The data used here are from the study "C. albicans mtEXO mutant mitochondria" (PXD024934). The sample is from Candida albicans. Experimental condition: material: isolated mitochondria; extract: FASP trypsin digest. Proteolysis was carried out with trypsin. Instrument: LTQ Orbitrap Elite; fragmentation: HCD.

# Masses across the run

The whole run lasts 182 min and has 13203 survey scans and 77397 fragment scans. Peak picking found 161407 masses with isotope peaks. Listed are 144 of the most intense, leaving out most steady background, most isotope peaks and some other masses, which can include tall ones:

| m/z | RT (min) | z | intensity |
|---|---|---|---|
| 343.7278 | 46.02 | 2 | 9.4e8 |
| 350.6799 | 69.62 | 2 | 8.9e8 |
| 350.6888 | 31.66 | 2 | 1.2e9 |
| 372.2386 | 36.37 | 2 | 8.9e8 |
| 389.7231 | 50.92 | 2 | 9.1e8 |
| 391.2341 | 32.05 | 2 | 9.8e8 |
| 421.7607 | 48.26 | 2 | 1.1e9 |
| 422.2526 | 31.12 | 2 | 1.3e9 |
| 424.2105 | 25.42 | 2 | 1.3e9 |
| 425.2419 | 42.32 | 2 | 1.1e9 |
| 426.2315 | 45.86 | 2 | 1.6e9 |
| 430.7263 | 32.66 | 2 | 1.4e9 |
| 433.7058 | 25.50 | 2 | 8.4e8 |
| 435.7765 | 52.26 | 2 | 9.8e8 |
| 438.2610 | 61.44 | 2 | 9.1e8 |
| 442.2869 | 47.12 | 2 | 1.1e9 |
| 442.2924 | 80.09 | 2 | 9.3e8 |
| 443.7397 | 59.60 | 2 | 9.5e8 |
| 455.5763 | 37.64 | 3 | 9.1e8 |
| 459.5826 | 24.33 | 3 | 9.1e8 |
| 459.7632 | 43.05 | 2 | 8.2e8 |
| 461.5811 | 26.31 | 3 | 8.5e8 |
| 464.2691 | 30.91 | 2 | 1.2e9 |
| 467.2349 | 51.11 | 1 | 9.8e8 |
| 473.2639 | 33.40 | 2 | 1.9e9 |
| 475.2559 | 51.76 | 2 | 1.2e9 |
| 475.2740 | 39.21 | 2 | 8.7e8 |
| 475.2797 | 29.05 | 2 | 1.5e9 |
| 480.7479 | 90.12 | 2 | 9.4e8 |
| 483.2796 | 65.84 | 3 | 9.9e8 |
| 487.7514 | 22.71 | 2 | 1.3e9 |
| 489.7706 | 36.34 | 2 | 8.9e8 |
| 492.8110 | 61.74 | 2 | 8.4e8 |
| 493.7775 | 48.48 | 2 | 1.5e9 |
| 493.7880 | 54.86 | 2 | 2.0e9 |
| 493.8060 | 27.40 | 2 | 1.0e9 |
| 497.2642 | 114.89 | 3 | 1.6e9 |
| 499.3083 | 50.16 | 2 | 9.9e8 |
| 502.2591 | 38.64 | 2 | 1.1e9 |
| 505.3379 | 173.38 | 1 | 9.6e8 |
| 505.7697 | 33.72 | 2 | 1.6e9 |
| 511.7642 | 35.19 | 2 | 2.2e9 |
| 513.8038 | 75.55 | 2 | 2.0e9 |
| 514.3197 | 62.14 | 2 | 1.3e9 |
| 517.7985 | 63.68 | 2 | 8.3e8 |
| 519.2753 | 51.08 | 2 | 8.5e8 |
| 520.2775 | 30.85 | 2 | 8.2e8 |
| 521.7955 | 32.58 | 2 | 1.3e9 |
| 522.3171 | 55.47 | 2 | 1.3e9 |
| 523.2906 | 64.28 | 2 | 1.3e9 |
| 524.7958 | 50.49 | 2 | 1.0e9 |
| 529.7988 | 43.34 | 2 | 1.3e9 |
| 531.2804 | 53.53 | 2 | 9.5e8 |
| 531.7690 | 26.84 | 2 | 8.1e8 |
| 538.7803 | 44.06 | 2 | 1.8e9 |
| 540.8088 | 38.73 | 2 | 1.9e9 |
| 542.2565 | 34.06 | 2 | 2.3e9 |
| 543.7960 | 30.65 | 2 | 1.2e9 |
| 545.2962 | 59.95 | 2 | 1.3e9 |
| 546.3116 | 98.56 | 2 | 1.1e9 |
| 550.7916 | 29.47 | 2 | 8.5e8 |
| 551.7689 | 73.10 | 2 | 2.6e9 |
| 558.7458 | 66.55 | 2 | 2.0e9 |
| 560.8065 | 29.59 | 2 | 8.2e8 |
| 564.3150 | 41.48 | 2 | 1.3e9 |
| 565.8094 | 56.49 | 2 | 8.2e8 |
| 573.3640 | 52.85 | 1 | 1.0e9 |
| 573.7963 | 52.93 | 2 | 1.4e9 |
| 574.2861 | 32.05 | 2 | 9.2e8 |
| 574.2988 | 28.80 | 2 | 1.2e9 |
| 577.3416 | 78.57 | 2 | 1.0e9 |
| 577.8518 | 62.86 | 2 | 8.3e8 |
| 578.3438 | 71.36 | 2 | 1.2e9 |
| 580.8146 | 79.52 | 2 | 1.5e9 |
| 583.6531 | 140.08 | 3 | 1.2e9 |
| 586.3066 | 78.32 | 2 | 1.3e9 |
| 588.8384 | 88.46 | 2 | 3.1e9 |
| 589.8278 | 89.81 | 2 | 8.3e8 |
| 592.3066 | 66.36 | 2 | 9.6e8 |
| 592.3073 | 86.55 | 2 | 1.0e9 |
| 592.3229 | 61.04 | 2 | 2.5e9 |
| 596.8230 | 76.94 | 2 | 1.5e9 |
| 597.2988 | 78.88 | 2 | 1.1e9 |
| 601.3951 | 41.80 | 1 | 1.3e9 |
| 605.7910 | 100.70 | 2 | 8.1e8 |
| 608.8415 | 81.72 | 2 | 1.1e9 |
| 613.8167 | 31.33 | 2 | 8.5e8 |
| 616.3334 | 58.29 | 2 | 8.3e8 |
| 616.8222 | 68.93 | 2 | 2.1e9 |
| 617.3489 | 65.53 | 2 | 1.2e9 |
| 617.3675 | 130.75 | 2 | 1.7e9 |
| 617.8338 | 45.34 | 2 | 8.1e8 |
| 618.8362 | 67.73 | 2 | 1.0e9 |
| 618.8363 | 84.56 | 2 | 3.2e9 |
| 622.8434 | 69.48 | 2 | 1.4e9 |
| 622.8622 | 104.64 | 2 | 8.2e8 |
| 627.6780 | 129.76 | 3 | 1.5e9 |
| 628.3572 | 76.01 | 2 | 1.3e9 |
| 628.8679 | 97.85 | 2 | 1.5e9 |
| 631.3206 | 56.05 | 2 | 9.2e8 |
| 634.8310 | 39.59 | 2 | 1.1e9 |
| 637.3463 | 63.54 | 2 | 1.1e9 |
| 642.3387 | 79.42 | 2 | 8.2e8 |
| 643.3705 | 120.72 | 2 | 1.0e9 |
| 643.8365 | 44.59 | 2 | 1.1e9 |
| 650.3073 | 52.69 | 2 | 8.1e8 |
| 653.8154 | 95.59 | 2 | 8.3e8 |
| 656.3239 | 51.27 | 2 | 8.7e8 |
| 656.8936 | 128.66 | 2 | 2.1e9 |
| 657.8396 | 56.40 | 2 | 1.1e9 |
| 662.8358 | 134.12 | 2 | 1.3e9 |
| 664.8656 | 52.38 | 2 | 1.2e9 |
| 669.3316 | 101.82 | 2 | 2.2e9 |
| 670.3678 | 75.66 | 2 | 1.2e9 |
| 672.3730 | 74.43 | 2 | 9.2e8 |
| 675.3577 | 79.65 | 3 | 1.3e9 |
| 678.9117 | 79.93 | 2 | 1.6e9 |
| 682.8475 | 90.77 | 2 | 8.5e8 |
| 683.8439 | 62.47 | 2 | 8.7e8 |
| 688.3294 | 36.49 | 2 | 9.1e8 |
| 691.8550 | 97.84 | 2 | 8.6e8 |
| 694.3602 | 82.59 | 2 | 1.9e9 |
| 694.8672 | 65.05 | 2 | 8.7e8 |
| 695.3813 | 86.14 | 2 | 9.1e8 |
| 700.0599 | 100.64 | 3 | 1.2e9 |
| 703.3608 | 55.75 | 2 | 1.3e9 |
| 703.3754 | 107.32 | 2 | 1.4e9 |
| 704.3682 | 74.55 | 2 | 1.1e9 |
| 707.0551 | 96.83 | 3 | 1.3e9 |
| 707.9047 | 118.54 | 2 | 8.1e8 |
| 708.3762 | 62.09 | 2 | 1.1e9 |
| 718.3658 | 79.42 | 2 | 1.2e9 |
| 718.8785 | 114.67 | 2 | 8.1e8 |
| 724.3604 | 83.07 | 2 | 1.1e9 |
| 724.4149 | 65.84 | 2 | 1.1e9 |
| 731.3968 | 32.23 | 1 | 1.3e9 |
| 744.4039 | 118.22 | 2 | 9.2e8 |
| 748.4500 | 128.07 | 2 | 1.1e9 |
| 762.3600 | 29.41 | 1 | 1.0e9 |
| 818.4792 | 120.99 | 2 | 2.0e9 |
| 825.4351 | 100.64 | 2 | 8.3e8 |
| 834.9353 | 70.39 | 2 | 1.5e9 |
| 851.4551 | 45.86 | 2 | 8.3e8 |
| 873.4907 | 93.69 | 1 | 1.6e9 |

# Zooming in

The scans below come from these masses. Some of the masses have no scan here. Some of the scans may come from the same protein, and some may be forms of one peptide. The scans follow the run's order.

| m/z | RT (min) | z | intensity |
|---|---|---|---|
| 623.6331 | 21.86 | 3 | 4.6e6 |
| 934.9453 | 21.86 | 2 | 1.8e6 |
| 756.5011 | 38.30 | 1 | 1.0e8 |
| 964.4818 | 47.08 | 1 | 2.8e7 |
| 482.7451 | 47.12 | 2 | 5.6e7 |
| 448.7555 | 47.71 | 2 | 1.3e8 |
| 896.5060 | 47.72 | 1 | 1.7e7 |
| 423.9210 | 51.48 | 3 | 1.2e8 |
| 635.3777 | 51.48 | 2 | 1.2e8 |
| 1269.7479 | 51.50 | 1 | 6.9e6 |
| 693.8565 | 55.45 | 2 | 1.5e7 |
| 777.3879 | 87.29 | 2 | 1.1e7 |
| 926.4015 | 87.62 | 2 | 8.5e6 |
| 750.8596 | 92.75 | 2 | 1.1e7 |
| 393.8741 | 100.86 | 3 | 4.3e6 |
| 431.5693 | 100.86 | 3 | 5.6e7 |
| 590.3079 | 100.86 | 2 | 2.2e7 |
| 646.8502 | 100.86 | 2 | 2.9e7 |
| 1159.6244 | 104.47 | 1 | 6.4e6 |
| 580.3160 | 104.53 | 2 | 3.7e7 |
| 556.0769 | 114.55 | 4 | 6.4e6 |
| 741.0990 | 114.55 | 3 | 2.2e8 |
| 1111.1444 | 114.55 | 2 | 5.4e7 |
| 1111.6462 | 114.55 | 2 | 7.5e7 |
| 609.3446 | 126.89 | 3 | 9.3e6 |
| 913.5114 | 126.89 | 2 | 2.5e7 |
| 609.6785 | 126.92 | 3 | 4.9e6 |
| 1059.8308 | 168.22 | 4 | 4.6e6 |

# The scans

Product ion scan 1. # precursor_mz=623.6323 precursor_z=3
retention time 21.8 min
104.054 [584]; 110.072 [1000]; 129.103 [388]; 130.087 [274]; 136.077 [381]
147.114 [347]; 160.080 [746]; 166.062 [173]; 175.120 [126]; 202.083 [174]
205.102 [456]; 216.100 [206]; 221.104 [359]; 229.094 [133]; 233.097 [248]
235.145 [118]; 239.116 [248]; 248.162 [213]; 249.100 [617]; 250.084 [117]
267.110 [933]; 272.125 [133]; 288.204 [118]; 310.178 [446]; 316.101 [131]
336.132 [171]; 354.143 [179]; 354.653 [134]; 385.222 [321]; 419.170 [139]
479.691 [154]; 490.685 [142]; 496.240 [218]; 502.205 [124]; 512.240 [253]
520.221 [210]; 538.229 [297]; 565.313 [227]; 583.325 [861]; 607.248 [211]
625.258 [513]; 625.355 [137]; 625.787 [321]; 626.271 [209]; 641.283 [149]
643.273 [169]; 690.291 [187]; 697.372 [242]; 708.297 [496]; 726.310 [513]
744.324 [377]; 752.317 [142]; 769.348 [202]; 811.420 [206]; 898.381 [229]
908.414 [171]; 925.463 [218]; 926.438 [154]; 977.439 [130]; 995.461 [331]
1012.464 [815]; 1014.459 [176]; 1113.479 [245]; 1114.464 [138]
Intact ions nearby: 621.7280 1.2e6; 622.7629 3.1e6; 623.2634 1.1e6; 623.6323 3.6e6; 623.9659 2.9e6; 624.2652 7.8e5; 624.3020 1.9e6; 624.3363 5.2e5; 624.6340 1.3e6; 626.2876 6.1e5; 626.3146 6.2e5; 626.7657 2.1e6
Peptide: EHSTTSTISNNNPTHTK
Estimated confidence: 99%
Competing matches: none
From: Flavin adenine dinucleotide transporter (FLC1, A0A1D8PJ45)
Ion assignments: 110.072 is Imm-H | 129.103 is y1-H2O | 130.087 is y1-NH3 | 147.114 is y1 | 202.083 is internal-SN | 229.094 is internal-NN | 239.116 is a2 | 248.162 is y2 | 249.100 is b2-H2O | 267.110 is b2 | 336.132 is b3-H2O | 354.143 is b3 | 385.222 is y3 | 538.229 is b5-H2O | 565.313 is y5-H2O | 583.325 is y5 | 625.258 is b6-H2O | 643.273 is b6 | 697.372 is y6 | 726.310 is b7-H2O | 744.324 is b7 | 925.463 is y8 | 995.461 is y9-NH3

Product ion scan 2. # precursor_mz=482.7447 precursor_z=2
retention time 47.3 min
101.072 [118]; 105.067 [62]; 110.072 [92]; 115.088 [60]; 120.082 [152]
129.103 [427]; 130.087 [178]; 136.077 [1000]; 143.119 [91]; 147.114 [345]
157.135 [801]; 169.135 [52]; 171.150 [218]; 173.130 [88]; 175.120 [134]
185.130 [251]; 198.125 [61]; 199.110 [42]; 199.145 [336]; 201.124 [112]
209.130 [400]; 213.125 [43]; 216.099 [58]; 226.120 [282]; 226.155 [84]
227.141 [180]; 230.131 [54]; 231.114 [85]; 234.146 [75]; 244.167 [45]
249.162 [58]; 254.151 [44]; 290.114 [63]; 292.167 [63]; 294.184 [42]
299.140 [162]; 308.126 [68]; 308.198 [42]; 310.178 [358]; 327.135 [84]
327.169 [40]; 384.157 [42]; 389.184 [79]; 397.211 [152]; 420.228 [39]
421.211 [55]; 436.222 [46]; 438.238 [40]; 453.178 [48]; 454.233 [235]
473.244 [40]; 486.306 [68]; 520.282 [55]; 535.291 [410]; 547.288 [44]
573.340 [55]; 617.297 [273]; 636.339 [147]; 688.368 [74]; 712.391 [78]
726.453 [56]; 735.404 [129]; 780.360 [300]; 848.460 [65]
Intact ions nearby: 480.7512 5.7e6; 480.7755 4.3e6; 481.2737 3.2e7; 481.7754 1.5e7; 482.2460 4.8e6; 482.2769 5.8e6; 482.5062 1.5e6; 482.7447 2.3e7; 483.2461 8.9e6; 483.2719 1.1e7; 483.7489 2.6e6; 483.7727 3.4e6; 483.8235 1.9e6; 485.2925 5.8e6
Peptide: ALYYGSYK
Estimated confidence: 99%
Competing matches: none
From: Cytochrome b (COB, P0C8L0)
Ion assignments: 129.103 is y1-H2O | 130.087 is y1-NH3 | 136.077 is Imm-Y | 147.114 is y1 | 157.135 is a2 | 185.130 is b2 | 290.114 is internal-YGS-H2O | 292.167 is y2-H2O | 299.140 is internal-YY-CO | 308.126 is internal-YGS | 310.178 is y2 | 327.135 is internal-YY | 384.157 is internal-YYG | 397.211 is y3 | 436.222 is y4-H2O | 454.233 is y4 | 617.297 is y5 | 780.360 is y6

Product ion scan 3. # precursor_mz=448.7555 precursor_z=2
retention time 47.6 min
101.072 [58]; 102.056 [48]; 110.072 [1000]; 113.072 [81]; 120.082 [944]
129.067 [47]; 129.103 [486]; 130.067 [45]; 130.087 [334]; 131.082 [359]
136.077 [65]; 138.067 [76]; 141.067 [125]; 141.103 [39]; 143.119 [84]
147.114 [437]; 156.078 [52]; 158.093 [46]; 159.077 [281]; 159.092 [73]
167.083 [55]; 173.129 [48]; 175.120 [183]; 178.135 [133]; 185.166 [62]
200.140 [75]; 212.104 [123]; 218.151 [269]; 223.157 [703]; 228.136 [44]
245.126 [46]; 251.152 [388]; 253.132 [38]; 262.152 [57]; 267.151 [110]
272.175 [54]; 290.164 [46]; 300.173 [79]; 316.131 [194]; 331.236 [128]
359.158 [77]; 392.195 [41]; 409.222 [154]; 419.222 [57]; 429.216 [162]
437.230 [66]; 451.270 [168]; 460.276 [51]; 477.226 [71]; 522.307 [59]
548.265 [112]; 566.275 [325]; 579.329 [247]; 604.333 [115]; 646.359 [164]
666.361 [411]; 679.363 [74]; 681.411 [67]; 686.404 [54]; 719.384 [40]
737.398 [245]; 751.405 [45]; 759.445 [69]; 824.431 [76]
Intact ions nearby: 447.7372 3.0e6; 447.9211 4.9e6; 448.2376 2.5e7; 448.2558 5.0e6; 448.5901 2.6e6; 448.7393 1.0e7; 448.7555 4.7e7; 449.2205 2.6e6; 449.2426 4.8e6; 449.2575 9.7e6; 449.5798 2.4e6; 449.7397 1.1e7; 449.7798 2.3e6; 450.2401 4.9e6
Peptide: HIWEIAK
Estimated confidence: 99%
Competing matches: none
From: Large ribosomal subunit protein uL11m (MRPL19, Q5AAS9)
Ion assignments: 102.056 is Imm-E | 110.072 is Imm-H | 129.103 is y1-H2O | 130.087 is y1-NH3 | 147.114 is y1 | 159.092 is Imm-W | 200.140 is y2-H2O | 218.151 is y2 | 223.157 is a2 | 251.152 is b2 | 272.175 is internal-IW-CO | 300.173 is internal-IW | 316.131 is internal-WE | 331.236 is y3 | 419.222 is b3-H2O | 429.216 is internal-IWE | 437.230 is b3 | 460.276 is y4 | 548.265 is b4-H2O | 566.275 is b4 | 646.359 is y5 | 679.363 is b5 | 759.445 is y6

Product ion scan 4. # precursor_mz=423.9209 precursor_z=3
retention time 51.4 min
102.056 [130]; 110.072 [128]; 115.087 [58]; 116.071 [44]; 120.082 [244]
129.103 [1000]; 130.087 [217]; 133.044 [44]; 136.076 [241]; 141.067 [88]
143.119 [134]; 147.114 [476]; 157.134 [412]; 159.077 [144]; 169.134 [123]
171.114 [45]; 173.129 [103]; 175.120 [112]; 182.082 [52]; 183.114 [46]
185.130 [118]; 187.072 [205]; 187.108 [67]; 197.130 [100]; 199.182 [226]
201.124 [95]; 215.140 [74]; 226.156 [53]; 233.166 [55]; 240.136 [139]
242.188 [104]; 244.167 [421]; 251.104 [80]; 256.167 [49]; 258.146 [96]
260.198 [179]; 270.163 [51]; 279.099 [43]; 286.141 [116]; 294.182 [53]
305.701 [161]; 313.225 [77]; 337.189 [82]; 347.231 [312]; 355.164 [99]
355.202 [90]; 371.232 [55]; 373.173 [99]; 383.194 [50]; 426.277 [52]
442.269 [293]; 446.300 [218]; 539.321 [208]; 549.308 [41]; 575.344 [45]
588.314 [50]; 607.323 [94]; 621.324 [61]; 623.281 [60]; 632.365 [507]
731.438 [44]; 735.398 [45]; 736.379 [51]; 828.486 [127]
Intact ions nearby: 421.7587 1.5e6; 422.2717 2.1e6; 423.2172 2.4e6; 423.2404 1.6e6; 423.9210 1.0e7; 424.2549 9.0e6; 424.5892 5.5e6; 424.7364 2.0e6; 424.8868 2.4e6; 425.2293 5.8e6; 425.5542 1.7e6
Peptide: ALKEPVGEVSLK
Estimated confidence: 99%
Competing matches: none
From: Large ribosomal subunit protein uL11m (MRPL19, Q5AAS9)
Ion assignments: 102.056 is Imm-E | 129.103 is y1-H2O | 130.087 is y1-NH3 | 147.114 is y1 | 157.134 is a2 | 185.130 is b2 | 215.140 is y4-NH3(2+) | 242.188 is y2-H2O | 260.198 is y2 | 270.163 is b5(2+) | 286.141 is internal-VGE | 313.225 is b3 | 337.189 is internal-KEP-H2O | 347.231 is y3 | 355.202 is internal-KEP | 371.232 is internal-LKE | 373.173 is internal-GEVS | 383.194 is internal-EPVG | 442.269 is b4 | 446.300 is y4 | 539.321 is b5 | 575.344 is y5 | 632.365 is y6 | 731.438 is y7 | 828.486 is y8

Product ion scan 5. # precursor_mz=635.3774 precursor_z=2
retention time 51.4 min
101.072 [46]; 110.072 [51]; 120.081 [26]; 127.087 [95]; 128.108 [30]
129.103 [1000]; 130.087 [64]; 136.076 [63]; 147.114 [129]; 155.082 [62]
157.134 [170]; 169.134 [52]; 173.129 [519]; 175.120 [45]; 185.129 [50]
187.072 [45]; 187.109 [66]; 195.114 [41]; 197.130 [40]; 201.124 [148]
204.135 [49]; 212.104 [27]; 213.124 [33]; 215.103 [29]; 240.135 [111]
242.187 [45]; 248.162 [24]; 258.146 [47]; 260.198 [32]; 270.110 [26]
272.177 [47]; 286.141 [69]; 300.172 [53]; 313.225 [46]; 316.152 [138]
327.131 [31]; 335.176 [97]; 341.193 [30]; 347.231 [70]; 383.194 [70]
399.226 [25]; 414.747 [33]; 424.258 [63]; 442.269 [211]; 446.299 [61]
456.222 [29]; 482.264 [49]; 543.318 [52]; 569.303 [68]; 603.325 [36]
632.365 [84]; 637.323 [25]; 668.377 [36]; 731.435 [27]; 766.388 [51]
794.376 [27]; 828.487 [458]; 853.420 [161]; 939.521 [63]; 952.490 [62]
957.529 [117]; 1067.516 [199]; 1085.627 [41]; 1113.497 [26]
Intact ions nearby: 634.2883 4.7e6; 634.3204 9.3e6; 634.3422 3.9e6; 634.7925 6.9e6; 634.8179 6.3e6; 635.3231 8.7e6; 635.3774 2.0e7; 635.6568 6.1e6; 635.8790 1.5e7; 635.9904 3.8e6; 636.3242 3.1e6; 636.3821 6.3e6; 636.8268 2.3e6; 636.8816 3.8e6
Same neutral mass as scan 4, in a different charge state and at about the same time. The peaks in common include that scan's b4, y1, y2, y3, y4, y6, y7 and y8.
Peptide: ALKEPVGEVSLK
Estimated confidence: 99%
Competing matches: none
From: Large ribosomal subunit protein uL11m (MRPL19, Q5AAS9)
Ion assignments: 129.103 is y1-H2O | 130.087 is y1-NH3 | 147.114 is y1 | 157.134 is a2 | 185.129 is b2 | 242.187 is y2-H2O | 260.198 is y2 | 286.141 is internal-VGE | 313.225 is b3 | 347.231 is y3 | 383.194 is internal-EPVG | 414.747 is y8(2+) | 424.258 is b4-H2O | 442.269 is b4 | 446.299 is y4 | 482.264 is internal-PVGEV | 543.318 is y10(2+) | 632.365 is y6 | 731.435 is y7 | 828.487 is y8 | 939.521 is y9-H2O | 957.529 is y9 | 1085.627 is y10
Probably co-isolated: TVDVSYNNISR, charge 2, m/z 634.32; its peaks: 175.120 is y1 | 201.124 is b2 | 316.152 is b3 | 603.325 is y5 | 766.388 is y6 | 853.420 is y7 | 952.490 is y8 | 1067.516 is y9

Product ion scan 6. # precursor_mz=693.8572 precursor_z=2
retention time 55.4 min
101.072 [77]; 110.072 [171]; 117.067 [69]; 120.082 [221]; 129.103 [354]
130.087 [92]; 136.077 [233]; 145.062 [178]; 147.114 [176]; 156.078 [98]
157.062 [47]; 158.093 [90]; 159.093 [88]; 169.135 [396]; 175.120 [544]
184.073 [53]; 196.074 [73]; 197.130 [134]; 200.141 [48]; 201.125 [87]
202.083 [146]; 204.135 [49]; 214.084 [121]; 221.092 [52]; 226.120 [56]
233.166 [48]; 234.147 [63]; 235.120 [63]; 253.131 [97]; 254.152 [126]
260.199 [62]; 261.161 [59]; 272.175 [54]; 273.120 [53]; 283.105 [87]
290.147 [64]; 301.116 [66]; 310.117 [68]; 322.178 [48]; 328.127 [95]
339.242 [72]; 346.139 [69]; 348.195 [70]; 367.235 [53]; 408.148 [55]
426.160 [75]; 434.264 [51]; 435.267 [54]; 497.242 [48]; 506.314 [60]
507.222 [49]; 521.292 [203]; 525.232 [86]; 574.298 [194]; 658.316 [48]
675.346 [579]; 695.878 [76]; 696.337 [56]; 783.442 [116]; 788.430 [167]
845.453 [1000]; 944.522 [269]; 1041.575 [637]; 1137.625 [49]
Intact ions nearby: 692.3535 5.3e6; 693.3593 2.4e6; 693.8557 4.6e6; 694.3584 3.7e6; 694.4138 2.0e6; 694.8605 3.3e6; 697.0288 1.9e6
Peptide: GSSNPVGITGNIDR
Estimated confidence: 99%
Competing matches: none
From: Cytochrome b (COB, P0C8L0)
Ion assignments: 117.067 is a2 | 145.062 is b2 | 158.093 is y1-NH3 | 169.135 is internal-PV-CO | 175.120 is y1 | 184.073 is internal-SN-H2O | 197.130 is internal-PV | 202.083 is internal-SN | 214.084 is b3-H2O | 254.152 is internal-PVG | 273.120 is y2-NH3 | 290.147 is y2 | 328.127 is b4-H2O | 346.139 is b4 | 367.235 is internal-PVGI | 426.160 is b5-NH3 | 521.292 is y10(2+) | 525.232 is b6-NH3 | 574.298 is y5 | 658.316 is y6-NH3 | 675.346 is y6 | 788.430 is y7 | 845.453 is y8 | 944.522 is y9 | 1041.575 is y10

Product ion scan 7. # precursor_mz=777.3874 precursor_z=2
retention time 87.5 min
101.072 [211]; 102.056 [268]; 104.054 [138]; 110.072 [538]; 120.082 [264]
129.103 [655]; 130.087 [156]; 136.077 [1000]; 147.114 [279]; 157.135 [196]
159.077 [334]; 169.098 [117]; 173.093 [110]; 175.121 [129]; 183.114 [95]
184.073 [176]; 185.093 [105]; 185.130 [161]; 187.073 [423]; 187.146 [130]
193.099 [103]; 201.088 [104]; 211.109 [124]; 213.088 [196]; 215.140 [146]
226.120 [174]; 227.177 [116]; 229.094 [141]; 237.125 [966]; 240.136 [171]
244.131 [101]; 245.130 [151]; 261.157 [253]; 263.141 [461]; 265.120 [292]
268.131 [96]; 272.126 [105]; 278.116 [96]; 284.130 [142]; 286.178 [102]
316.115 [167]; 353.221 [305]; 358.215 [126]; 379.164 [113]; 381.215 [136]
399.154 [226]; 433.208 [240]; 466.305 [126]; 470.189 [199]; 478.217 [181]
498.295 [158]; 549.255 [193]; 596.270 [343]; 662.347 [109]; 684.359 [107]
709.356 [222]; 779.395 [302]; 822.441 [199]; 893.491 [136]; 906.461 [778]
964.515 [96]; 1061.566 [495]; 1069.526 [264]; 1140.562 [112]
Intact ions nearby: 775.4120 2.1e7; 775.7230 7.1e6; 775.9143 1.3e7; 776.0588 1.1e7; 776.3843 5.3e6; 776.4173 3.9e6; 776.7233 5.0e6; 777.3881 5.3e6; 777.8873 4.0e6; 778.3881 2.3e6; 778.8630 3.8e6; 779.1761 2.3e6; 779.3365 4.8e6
Peptide: TYNNPAALLYGDNK
Estimated confidence: 99%
Competing matches: none
From: Flavin adenine dinucleotide transporter (FLC1, A0A1D8PJ45)
Ion assignments: 129.103 is y1-H2O | 130.087 is y1-NH3 | 136.077 is Imm-Y | 147.114 is y1 | 237.125 is a2 | 240.136 is internal-PAA | 244.131 is y2-NH3 | 261.157 is y2 | 265.120 is b2 | 353.221 is internal-PAAL | 379.164 is b3 | 433.208 is y4 | 466.305 is internal-PAALL | 596.270 is y5 | 709.356 is y6 | 822.441 is y7 | 964.515 is y9 | 1061.566 is y10

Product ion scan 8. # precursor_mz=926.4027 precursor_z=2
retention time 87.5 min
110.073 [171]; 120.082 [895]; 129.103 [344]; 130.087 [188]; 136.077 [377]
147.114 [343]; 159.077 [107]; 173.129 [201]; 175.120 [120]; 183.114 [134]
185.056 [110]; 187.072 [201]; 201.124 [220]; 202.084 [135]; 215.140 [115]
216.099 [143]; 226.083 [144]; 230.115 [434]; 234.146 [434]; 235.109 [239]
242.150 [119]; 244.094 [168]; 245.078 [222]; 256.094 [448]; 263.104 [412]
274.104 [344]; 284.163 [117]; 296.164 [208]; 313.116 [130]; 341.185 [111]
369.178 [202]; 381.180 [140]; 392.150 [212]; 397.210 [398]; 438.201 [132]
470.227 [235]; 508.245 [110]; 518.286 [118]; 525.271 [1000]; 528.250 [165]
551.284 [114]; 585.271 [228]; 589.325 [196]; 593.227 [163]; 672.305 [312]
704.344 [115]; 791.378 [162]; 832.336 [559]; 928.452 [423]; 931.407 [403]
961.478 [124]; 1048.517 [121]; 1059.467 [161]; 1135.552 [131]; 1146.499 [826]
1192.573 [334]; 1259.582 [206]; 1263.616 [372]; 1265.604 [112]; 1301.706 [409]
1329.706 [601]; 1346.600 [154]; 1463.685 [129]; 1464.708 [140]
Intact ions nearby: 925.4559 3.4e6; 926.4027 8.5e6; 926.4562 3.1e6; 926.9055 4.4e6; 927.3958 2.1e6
Peptide: FDENSLSQVC[+57.0215]SGMYSK
Estimated confidence: 99%
Competing matches: none
From: Membrane protein PTM1 (CAALFM_C201340WA, A0A1D8PGD2)
Ion assignments: 120.082 is Imm-F | 129.103 is y1-H2O | 130.087 is y1-NH3 | 136.077 is Imm-Y | 147.114 is y1 | 173.129 is internal-SL-CO | 183.114 is internal-SL-H2O | 201.124 is internal-SL | 202.084 is internal-NS | 216.099 is internal-SQ | 226.083 is internal-EN-H2O | 234.146 is y2 | 235.109 is a2 | 244.094 is internal-EN | 245.078 is internal-DE | 263.104 is b2 | 392.150 is b3 | 397.210 is y3 | 528.250 is y4 | 585.271 is y5 | 593.227 is b5 | 672.305 is y6 | 832.336 is y7 | 931.407 is y8 | 1059.467 is y9 | 1146.499 is y10 | 1259.582 is y11

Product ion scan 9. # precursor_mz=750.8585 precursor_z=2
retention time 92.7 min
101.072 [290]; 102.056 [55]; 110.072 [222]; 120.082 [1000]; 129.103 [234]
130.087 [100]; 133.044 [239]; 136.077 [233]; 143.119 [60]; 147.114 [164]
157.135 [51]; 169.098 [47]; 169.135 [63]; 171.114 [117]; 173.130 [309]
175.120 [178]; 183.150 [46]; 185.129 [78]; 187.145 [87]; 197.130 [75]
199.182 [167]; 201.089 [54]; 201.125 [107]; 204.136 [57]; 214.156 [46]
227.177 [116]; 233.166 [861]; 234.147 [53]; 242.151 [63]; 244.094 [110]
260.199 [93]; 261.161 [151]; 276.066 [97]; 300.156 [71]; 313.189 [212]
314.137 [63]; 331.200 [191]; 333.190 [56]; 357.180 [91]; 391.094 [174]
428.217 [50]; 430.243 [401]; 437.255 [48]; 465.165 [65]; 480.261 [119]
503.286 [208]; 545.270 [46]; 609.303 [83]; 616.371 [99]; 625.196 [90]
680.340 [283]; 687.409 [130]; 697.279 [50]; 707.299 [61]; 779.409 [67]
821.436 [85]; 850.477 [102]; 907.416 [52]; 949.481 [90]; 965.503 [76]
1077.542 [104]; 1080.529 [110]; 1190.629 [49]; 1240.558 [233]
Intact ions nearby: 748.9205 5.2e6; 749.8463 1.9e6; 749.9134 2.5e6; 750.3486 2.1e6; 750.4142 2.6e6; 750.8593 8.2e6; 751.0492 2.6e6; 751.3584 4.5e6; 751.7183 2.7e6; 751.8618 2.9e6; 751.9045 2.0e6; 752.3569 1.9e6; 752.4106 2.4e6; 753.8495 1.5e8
Peptide: FIC[+57.0215]DDYAINELK
Estimated confidence: 99%
Competing matches: none
From: Membrane protein PTM1 (CAALFM_C201340WA, A0A1D8PGD2)
Ion assignments: 102.056 is Imm-E | 120.082 is Imm-F | 129.103 is y1-H2O | 130.087 is y1-NH3 | 133.044 is Imm-C(cam) | 136.077 is Imm-Y | 147.114 is y1 | 233.166 is a2 | 260.199 is y2 | 261.161 is b2 | 357.180 is internal-INE | 391.094 is internal-C[+57.0215]DD | 428.217 is internal-AINE | 465.165 is internal-DDYA | 503.286 is y4 | 616.371 is y5 | 687.409 is y6 | 850.477 is y7 | 965.503 is y8 | 1080.529 is y9 | 1240.558 is y10

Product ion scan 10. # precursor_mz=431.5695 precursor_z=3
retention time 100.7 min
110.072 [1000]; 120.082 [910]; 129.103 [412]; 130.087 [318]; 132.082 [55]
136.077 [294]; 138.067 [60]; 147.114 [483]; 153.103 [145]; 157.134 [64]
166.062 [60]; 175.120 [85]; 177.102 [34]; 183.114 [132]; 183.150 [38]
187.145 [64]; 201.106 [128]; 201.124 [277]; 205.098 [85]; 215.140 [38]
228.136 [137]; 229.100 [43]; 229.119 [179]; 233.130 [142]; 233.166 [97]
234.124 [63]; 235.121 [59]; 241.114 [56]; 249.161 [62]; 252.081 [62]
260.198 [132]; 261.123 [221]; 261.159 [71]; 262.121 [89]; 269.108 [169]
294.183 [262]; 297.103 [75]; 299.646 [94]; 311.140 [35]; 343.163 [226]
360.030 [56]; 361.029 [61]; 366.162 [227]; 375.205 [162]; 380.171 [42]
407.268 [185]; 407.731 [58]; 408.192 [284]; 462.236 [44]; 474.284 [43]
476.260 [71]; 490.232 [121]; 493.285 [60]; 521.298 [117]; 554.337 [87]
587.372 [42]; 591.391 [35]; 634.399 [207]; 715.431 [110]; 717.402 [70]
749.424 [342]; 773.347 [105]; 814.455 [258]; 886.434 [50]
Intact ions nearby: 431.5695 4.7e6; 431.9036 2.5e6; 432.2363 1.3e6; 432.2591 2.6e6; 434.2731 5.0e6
Peptide: LPMHPYFIFK
Estimated confidence: 99%
Competing matches: none
From: Cytochrome b (COB, P0C8L0)
Ion assignments: 110.072 is Imm-H | 120.082 is Imm-F | 129.103 is y1-H2O | 130.087 is y1-NH3 | 136.077 is Imm-Y | 147.114 is y1 | 183.150 is a2 | 201.106 is internal-PM-CO | 229.100 is internal-PM | 233.130 is internal-PY-CO | 235.121 is internal-HP | 241.114 is internal-MH-CO | 261.123 is internal-PY | 269.108 is internal-MH | 294.183 is y2 | 311.140 is internal-YF | 366.162 is internal-PMH | 407.268 is y3 | 407.731 is y6(2+) | 408.192 is internal-PYF | 476.260 is y7(2+) | 554.337 is y4 | 717.402 is y5 | 773.347 is internal-PMHPYF | 814.455 is y6 | 886.434 is b7

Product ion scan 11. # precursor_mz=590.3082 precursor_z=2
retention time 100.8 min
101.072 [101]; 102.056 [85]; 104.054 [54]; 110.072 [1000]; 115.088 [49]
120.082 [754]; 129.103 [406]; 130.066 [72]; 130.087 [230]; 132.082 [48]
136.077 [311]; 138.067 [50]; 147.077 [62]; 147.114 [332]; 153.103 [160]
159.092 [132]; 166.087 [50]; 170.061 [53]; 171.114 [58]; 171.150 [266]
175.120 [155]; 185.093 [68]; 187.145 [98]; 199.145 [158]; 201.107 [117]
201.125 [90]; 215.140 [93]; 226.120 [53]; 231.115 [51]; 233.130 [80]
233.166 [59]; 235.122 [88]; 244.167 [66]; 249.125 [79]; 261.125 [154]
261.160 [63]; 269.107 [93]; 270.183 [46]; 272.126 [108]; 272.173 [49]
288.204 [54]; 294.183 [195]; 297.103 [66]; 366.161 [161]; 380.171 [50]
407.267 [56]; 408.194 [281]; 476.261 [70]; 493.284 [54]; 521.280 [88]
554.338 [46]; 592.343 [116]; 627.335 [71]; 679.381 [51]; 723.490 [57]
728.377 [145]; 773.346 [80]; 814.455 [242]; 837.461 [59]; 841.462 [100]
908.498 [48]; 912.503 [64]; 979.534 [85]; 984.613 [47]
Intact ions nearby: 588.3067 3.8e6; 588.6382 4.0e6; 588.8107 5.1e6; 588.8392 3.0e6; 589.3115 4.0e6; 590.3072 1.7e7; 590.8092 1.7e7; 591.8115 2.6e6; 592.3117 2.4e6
Compared with scan 10, the neutral mass is about 113.08 Da lighter. The two peak together, so the shorter may have broken off the longer in the ion source. The peaks in common include scan 10's y1, y2, y3, y4, y6 and y7(2+). Shifted by that mass: scan 10's b7 to 773.346 (b6 here).
Peptide: PMHPYFIFK
Estimated confidence: 99%
Competing matches: none
From: Cytochrome b (COB, P0C8L0)
Ion assignments: 104.054 is Imm-M | 110.072 is Imm-H | 120.082 is Imm-F | 129.103 is y1-H2O | 130.087 is y1-NH3 | 136.077 is Imm-Y | 147.114 is y1 | 201.107 is a2 | 233.130 is internal-PY-CO | 233.166 is internal-FI-CO | 235.122 is internal-HP | 261.125 is internal-PY | 261.160 is internal-FI | 269.107 is internal-MH | 294.183 is y2 | 366.161 is b3 | 407.267 is y3 | 408.194 is internal-PYF | 476.261 is y7(2+) | 521.280 is internal-PYFI | 554.338 is y4 | 773.346 is b6 | 814.455 is y6

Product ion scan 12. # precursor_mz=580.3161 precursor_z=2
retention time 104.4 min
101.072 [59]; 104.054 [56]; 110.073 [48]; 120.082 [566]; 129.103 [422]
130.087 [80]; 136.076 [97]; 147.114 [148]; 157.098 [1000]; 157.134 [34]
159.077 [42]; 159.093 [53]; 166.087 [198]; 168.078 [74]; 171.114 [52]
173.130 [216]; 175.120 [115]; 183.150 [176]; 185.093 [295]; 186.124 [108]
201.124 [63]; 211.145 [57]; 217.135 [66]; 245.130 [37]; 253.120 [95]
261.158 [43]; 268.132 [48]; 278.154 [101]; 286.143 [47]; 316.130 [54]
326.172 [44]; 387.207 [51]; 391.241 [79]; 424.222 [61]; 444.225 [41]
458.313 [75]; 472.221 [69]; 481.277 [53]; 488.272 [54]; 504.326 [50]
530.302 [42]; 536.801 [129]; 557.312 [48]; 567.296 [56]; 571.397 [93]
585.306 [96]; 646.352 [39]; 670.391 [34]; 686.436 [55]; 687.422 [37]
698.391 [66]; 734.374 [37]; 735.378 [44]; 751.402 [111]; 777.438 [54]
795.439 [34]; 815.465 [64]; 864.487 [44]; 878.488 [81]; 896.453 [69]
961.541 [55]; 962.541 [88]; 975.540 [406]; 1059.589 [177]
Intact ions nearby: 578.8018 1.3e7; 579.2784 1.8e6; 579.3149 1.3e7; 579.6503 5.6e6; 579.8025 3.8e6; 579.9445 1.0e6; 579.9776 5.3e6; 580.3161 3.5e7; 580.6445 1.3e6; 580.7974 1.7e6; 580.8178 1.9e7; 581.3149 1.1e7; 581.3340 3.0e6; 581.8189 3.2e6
Peptide: SPPTSWLLMK
Estimated confidence: 99%
Competing matches: none
From: Large ribosomal subunit protein uL11m (MRPL19, Q5AAS9)
Ion assignments: 104.054 is Imm-M | 129.103 is y1-H2O | 130.087 is y1-NH3 | 147.114 is y1 | 157.098 is a2 | 159.093 is Imm-W | 185.093 is b2 | 268.132 is internal-PTS-H2O | 278.154 is y2 | 286.143 is internal-PTS | 387.207 is internal-SWL | 391.241 is y3 | 472.221 is internal-PTSW | 488.272 is y8(2+) | 504.326 is y4 | 536.801 is y9(2+) | 585.306 is internal-PTSWL | 698.391 is internal-PTSWLL | 777.438 is y6 | 878.488 is y7 | 975.540 is y8

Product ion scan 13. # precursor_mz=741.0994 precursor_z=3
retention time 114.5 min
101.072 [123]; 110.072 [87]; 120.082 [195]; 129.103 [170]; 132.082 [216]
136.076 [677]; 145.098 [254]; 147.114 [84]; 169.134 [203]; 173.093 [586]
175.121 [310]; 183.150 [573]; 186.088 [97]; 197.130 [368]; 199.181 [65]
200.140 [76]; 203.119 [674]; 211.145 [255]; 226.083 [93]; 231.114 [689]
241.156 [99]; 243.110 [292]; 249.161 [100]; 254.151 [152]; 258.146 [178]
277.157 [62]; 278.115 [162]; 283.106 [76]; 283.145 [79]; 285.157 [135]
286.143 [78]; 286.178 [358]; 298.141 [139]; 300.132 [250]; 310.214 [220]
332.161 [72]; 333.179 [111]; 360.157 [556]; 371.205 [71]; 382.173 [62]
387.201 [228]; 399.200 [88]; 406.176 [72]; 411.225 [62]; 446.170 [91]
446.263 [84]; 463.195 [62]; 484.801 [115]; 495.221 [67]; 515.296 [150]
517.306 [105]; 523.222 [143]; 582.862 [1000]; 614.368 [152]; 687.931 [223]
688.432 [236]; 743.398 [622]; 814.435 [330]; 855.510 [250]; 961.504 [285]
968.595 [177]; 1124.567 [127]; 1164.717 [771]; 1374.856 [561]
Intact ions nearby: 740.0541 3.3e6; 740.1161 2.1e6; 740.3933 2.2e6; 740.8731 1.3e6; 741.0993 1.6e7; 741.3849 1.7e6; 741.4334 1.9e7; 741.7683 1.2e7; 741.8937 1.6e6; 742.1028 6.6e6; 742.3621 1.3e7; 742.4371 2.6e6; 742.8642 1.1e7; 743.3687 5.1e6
Peptide: TAIYNQGVPIPVIIQVKPDR
Estimated confidence: 99%
Competing matches: none
From: Large ribosomal subunit protein uL11m (MRPL19, Q5AAS9)
Ion assignments: 101.072 is Imm-Q | 136.076 is Imm-Y | 145.098 is a2 | 173.093 is b2 | 175.121 is y1 | 254.151 is internal-GVP | 285.157 is internal-QGV | 286.178 is b3 | 300.132 is internal-NQG | 310.214 is internal-VPI | 387.201 is y3 | 399.200 is internal-NQGV | 406.176 is internal-YNQ | 463.195 is internal-YNQG | 484.801 is y8(2+) | 515.296 is y4 | 582.862 is y10(2+) | 614.368 is y5 | 687.931 is y12(2+) | 688.432 is y12(2+)+i | 855.510 is y7 | 968.595 is y8 | 1164.717 is y10 | 1374.856 is y12

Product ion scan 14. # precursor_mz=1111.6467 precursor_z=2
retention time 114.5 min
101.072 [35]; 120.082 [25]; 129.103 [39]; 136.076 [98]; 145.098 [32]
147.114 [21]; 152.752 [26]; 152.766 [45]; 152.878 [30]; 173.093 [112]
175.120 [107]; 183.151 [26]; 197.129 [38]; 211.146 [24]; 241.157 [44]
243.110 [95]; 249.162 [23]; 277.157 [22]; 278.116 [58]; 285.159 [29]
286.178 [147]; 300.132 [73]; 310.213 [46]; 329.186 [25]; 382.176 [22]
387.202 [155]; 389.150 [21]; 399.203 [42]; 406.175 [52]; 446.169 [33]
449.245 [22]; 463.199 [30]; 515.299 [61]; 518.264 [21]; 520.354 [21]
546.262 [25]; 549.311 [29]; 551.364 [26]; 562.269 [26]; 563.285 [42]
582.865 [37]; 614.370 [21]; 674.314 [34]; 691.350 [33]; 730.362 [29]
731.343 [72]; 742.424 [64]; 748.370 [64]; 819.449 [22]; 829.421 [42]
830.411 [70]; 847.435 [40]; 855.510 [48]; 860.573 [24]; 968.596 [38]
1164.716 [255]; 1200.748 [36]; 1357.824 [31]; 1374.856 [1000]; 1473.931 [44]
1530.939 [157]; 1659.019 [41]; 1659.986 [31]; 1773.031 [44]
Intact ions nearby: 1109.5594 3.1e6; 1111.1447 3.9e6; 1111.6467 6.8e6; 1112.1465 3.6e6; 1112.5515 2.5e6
Peptide: TAIYNQGVPIPVIIQVKPDR picked at isotope +1
Estimated confidence: 99%
Competing matches: none
From: Large ribosomal subunit protein uL11m (MRPL19, Q5AAS9)
Ion assignments: 101.072 is Imm-Q | 136.076 is Imm-Y | 145.098 is a2 | 173.093 is b2 | 175.120 is y1 | 183.151 is internal-PI-CO | 197.129 is internal-VP | 211.146 is internal-PI | 243.110 is internal-NQ | 249.162 is internal-IY-CO | 277.157 is internal-IY | 278.116 is internal-YN | 285.159 is internal-QGV | 286.178 is b3 | 300.132 is internal-NQG | 310.213 is internal-VPI | 387.202 is y3 | 399.203 is internal-NQGV | 406.175 is internal-YNQ | 449.245 is b4 | 463.199 is internal-YNQG | 515.299 is y4 | 520.354 is internal-PIPVI | 546.262 is b5-NH3 | 563.285 is b5 | 582.865 is y10(2+) | 614.370 is y5 | 674.314 is b6-NH3 | 691.350 is b6 | 730.362 is b7-H2O | 731.343 is b7-NH3 | 742.424 is y6 | 748.370 is b7 | 829.421 is b8-H2O | 830.411 is b8-NH3 | 847.435 is b8 | 855.510 is y7 | 968.596 is y8 | 1164.716 is y10 | 1357.824 is y12-NH3 | 1374.856 is y12 | 1473.931 is y13 | 1530.939 is y14 | 1659.019 is y15 | 1773.031 is y16

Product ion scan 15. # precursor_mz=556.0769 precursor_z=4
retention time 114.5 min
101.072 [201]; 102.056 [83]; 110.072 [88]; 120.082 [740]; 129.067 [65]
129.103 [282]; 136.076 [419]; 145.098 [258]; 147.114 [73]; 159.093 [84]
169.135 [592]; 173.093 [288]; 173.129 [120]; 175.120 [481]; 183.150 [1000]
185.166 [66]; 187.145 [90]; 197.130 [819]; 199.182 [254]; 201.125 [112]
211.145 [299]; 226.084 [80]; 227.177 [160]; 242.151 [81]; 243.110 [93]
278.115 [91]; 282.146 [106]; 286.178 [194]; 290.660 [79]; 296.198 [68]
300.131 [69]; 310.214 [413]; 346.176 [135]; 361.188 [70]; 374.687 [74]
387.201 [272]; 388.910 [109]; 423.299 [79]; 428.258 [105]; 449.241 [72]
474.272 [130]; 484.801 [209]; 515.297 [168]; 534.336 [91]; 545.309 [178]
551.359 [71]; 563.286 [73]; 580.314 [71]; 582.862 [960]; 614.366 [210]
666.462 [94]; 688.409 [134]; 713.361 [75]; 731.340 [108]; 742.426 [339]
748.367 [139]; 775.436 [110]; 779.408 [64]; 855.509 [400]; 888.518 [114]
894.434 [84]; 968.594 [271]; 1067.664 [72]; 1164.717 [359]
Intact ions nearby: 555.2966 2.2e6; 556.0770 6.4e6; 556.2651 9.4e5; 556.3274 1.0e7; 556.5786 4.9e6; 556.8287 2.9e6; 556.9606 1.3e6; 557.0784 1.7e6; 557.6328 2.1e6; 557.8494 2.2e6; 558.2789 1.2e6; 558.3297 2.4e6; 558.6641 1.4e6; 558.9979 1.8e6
The same neutral mass as scan 13, in a different charge state and at about the same time. The peaks in common include that scan's y3, y4, y5, y7, y8, y8(2+), y10 and y10(2+).
Peptide: TAIYNQGVPIPVIIQVKPDR
Estimated confidence: 99%
Competing matches: none
From: Large ribosomal subunit protein uL11m (MRPL19, Q5AAS9)
Ion assignments: 101.072 is Imm-Q | 136.076 is Imm-Y | 145.098 is a2 | 169.135 is internal-VP-CO | 173.093 is b2 | 175.120 is y1 | 183.150 is internal-PI-CO | 197.130 is internal-VP | 199.182 is internal-II-CO | 211.145 is internal-PI | 227.177 is internal-II | 242.151 is internal-IQ | 243.110 is internal-NQ | 278.115 is internal-YN | 286.178 is b3 | 300.131 is internal-NQG | 310.214 is internal-VPI | 387.201 is y3 | 388.910 is y10(3+) | 423.299 is internal-IPVI | 428.258 is y7(2+) | 449.241 is b4 | 484.801 is y8(2+) | 515.297 is y4 | 534.336 is y9(2+) | 551.359 is internal-PVIIQ | 563.286 is b5 | 582.862 is y10(2+) | 614.366 is y5 | 731.340 is b7-NH3 | 742.426 is y6 | 748.367 is b7 | 855.509 is y7 | 968.594 is y8 | 1067.664 is y9 | 1164.717 is y10

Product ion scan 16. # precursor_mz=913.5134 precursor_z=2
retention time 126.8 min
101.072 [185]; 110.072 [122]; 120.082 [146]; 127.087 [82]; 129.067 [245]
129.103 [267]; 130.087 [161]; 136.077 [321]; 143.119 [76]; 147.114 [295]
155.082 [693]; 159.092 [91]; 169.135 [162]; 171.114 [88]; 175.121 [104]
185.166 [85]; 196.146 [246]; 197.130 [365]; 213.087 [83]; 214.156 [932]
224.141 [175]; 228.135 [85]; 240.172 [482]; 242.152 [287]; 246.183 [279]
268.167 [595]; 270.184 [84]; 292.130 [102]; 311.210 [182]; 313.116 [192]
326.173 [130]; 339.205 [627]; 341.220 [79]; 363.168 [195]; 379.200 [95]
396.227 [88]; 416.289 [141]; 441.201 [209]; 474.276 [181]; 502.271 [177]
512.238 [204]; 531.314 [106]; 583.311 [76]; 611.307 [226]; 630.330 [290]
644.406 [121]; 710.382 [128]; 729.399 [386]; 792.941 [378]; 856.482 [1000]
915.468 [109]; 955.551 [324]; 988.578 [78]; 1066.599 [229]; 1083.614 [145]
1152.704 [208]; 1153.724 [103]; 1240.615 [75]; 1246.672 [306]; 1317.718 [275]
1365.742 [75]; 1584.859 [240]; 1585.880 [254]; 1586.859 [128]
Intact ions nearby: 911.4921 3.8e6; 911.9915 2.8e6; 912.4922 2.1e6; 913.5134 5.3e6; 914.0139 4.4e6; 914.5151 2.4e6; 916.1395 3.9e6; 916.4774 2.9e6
Peptide: QIPGIAYQVPDIDAVVK
Estimated confidence: 99%
Competing matches: none
From: Flavin adenine dinucleotide transporter (FLC1, A0A1D8PJ45)
Ion assignments: 101.072 is a1 | 127.087 is internal-PG-CO | 129.103 is y1-H2O | 130.087 is y1-NH3 | 136.077 is Imm-Y | 143.119 is internal-GI-CO | 147.114 is y1 | 155.082 is internal-PG | 169.135 is internal-VP-CO | 171.114 is internal-GI | 197.130 is internal-VP | 213.087 is internal-PD | 214.156 is a2 | 224.141 is b2-H2O | 228.135 is internal-QV | 242.152 is b2 | 246.183 is y2 | 268.167 is internal-IPG | 270.184 is internal-AVV | 292.130 is internal-YQ | 311.210 is a3 | 326.173 is internal-PDI | 339.205 is b3 | 363.168 is internal-AYQ | 379.200 is b4-NH3 | 396.227 is b4 | 416.289 is y4 | 441.201 is internal-PDID | 502.271 is internal-PGIAY | 512.238 is internal-PDIDA | 531.314 is y5 | 611.307 is internal-PDIDAV | 630.330 is internal-PGIAYQ | 644.406 is y6 | 792.941 is y15(2+) | 856.482 is y8 | 955.551 is y9 | 1083.614 is y10 | 1246.672 is y11 | 1317.718 is y12 | 1584.859 is y15

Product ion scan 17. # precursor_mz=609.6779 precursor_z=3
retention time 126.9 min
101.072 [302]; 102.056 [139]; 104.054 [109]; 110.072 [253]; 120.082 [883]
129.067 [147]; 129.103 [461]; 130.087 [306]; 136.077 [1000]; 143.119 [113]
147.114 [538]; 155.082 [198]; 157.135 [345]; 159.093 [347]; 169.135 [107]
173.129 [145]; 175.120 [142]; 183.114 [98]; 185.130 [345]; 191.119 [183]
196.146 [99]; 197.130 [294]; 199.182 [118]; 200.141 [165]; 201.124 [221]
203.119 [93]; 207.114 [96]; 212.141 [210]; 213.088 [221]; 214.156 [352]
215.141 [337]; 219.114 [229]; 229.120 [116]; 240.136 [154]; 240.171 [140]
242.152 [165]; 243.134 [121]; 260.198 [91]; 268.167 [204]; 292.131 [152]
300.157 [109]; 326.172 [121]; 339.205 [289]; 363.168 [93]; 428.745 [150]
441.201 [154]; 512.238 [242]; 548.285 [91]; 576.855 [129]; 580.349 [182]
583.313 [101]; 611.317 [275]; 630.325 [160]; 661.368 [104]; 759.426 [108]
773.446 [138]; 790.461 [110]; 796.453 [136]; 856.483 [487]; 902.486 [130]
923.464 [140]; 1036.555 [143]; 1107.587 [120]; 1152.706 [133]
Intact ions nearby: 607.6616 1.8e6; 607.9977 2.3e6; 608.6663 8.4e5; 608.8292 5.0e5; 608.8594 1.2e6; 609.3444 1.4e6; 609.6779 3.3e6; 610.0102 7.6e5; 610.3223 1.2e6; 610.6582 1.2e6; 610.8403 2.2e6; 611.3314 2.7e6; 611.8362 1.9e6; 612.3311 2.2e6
Peptide: QIPGIAYQVPDIDAVVK picked at isotope +1
Estimated confidence: 85%
Competing matches: none
From: Flavin adenine dinucleotide transporter (FLC1, A0A1D8PJ45)
Ion assignments: 101.072 is a1 | 129.103 is y1-H2O | 130.087 is y1-NH3 | 136.077 is Imm-Y | 147.114 is y1 | 173.129 is y3(2+) | 214.156 is a2 | 242.152 is b2 | 268.167 is internal-IPG | 300.157 is internal-IDA | 326.172 is internal-PDI | 339.205 is b3 | 363.168 is internal-AYQ | 428.745 is y8(2+) | 441.201 is internal-PDID | 512.238 is internal-PDIDA | 580.349 is b6 | 630.325 is internal-PGIAYQ | 759.426 is y7 | 856.483 is y8

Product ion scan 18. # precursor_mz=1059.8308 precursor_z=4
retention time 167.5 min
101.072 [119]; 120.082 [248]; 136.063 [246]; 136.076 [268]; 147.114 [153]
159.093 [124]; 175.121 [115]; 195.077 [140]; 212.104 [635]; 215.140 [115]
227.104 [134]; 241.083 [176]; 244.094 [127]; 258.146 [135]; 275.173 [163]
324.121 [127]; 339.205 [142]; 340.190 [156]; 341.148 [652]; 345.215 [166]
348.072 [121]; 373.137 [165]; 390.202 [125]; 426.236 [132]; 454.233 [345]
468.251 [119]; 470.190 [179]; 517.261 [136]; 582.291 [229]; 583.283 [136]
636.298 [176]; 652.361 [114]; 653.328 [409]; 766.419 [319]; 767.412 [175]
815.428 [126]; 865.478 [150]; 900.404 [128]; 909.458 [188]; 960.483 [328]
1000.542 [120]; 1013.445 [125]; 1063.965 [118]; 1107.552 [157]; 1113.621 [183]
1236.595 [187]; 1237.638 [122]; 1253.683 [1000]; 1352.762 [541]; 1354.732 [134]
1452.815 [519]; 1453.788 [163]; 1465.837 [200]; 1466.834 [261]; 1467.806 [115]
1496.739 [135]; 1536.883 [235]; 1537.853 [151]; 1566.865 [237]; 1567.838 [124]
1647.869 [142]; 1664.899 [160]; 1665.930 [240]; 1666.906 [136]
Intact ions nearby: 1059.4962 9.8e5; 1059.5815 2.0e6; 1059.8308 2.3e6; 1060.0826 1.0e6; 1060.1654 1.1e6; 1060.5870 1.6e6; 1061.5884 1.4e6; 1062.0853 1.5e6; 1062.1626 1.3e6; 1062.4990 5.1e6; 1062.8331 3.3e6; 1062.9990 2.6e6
Peptide: no peptide assigned

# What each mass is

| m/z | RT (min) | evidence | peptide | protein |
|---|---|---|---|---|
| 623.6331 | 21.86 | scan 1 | EHSTTSTISNNNPTHTK | FLC1 |
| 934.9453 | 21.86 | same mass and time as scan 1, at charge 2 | EHSTTSTISNNNPTHTK | FLC1 |
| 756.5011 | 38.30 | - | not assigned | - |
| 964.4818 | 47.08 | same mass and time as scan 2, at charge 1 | ALYYGSYK | COB |
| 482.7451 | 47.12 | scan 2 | ALYYGSYK | COB |
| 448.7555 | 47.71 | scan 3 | HIWEIAK | MRPL19 |
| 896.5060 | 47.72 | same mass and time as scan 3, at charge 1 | HIWEIAK | MRPL19 |
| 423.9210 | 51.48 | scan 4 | ALKEPVGEVSLK | MRPL19 |
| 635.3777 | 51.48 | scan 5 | ALKEPVGEVSLK | MRPL19 |
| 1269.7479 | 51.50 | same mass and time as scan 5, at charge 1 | ALKEPVGEVSLK | MRPL19 |
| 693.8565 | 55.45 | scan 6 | GSSNPVGITGNIDR | COB |
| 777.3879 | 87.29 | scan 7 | TYNNPAALLYGDNK | FLC1 |
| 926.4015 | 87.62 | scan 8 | FDENSLSQVC[+57.0215]SGMYSK | Membrane protein PTM1 (A0A1D8PGD2) |
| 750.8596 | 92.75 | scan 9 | FIC[+57.0215]DDYAINELK | Membrane protein PTM1 (A0A1D8PGD2) |
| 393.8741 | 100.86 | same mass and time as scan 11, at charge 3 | PMHPYFIFK | COB |
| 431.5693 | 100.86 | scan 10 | LPMHPYFIFK | COB |
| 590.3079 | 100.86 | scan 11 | PMHPYFIFK | COB |
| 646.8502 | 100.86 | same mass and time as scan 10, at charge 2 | LPMHPYFIFK | COB |
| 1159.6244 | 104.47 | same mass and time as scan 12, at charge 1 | SPPTSWLLMK | MRPL19 |
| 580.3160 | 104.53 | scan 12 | SPPTSWLLMK | MRPL19 |
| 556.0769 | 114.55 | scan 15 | TAIYNQGVPIPVIIQVKPDR | MRPL19 |
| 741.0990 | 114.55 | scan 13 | TAIYNQGVPIPVIIQVKPDR | MRPL19 |
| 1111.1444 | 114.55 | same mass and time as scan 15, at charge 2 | TAIYNQGVPIPVIIQVKPDR | MRPL19 |
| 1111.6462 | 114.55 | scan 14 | TAIYNQGVPIPVIIQVKPDR picked at isotope +1 | MRPL19 |
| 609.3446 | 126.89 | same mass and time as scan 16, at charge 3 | QIPGIAYQVPDIDAVVK | FLC1 |
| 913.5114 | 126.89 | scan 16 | QIPGIAYQVPDIDAVVK | FLC1 |
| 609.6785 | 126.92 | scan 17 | QIPGIAYQVPDIDAVVK picked at isotope +1 | FLC1 |
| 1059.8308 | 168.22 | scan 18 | not assigned | - |

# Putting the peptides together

- Scans 1, 7, 16 and 17: 3 peptides of Flavin adenine dinucleotide transporter (FLC1, A0A1D8PJ45). These scans cover residues 122-138, 436-449 and 789-805 of its 808 residues.
- Scans 2, 6, 10 and 11: 4 peptides of Cytochrome b (COB, P0C8L0). These scans cover residues 100-107 and 205-228 of its 387 residues.
- Scans 3, 4, 5, 12, 13, 14 and 15: 4 peptides of Large ribosomal subunit protein uL11m (MRPL19, Q5AAS9). These scans cover residues 45-64, 72-81 and 92-110 of its 143 residues.
- Scans 8 and 9: 2 peptides of Membrane protein PTM1 (CAALFM_C201340WA, A0A1D8PGD2). These scans cover residues 22-37 and 102-113 of its 577 residues.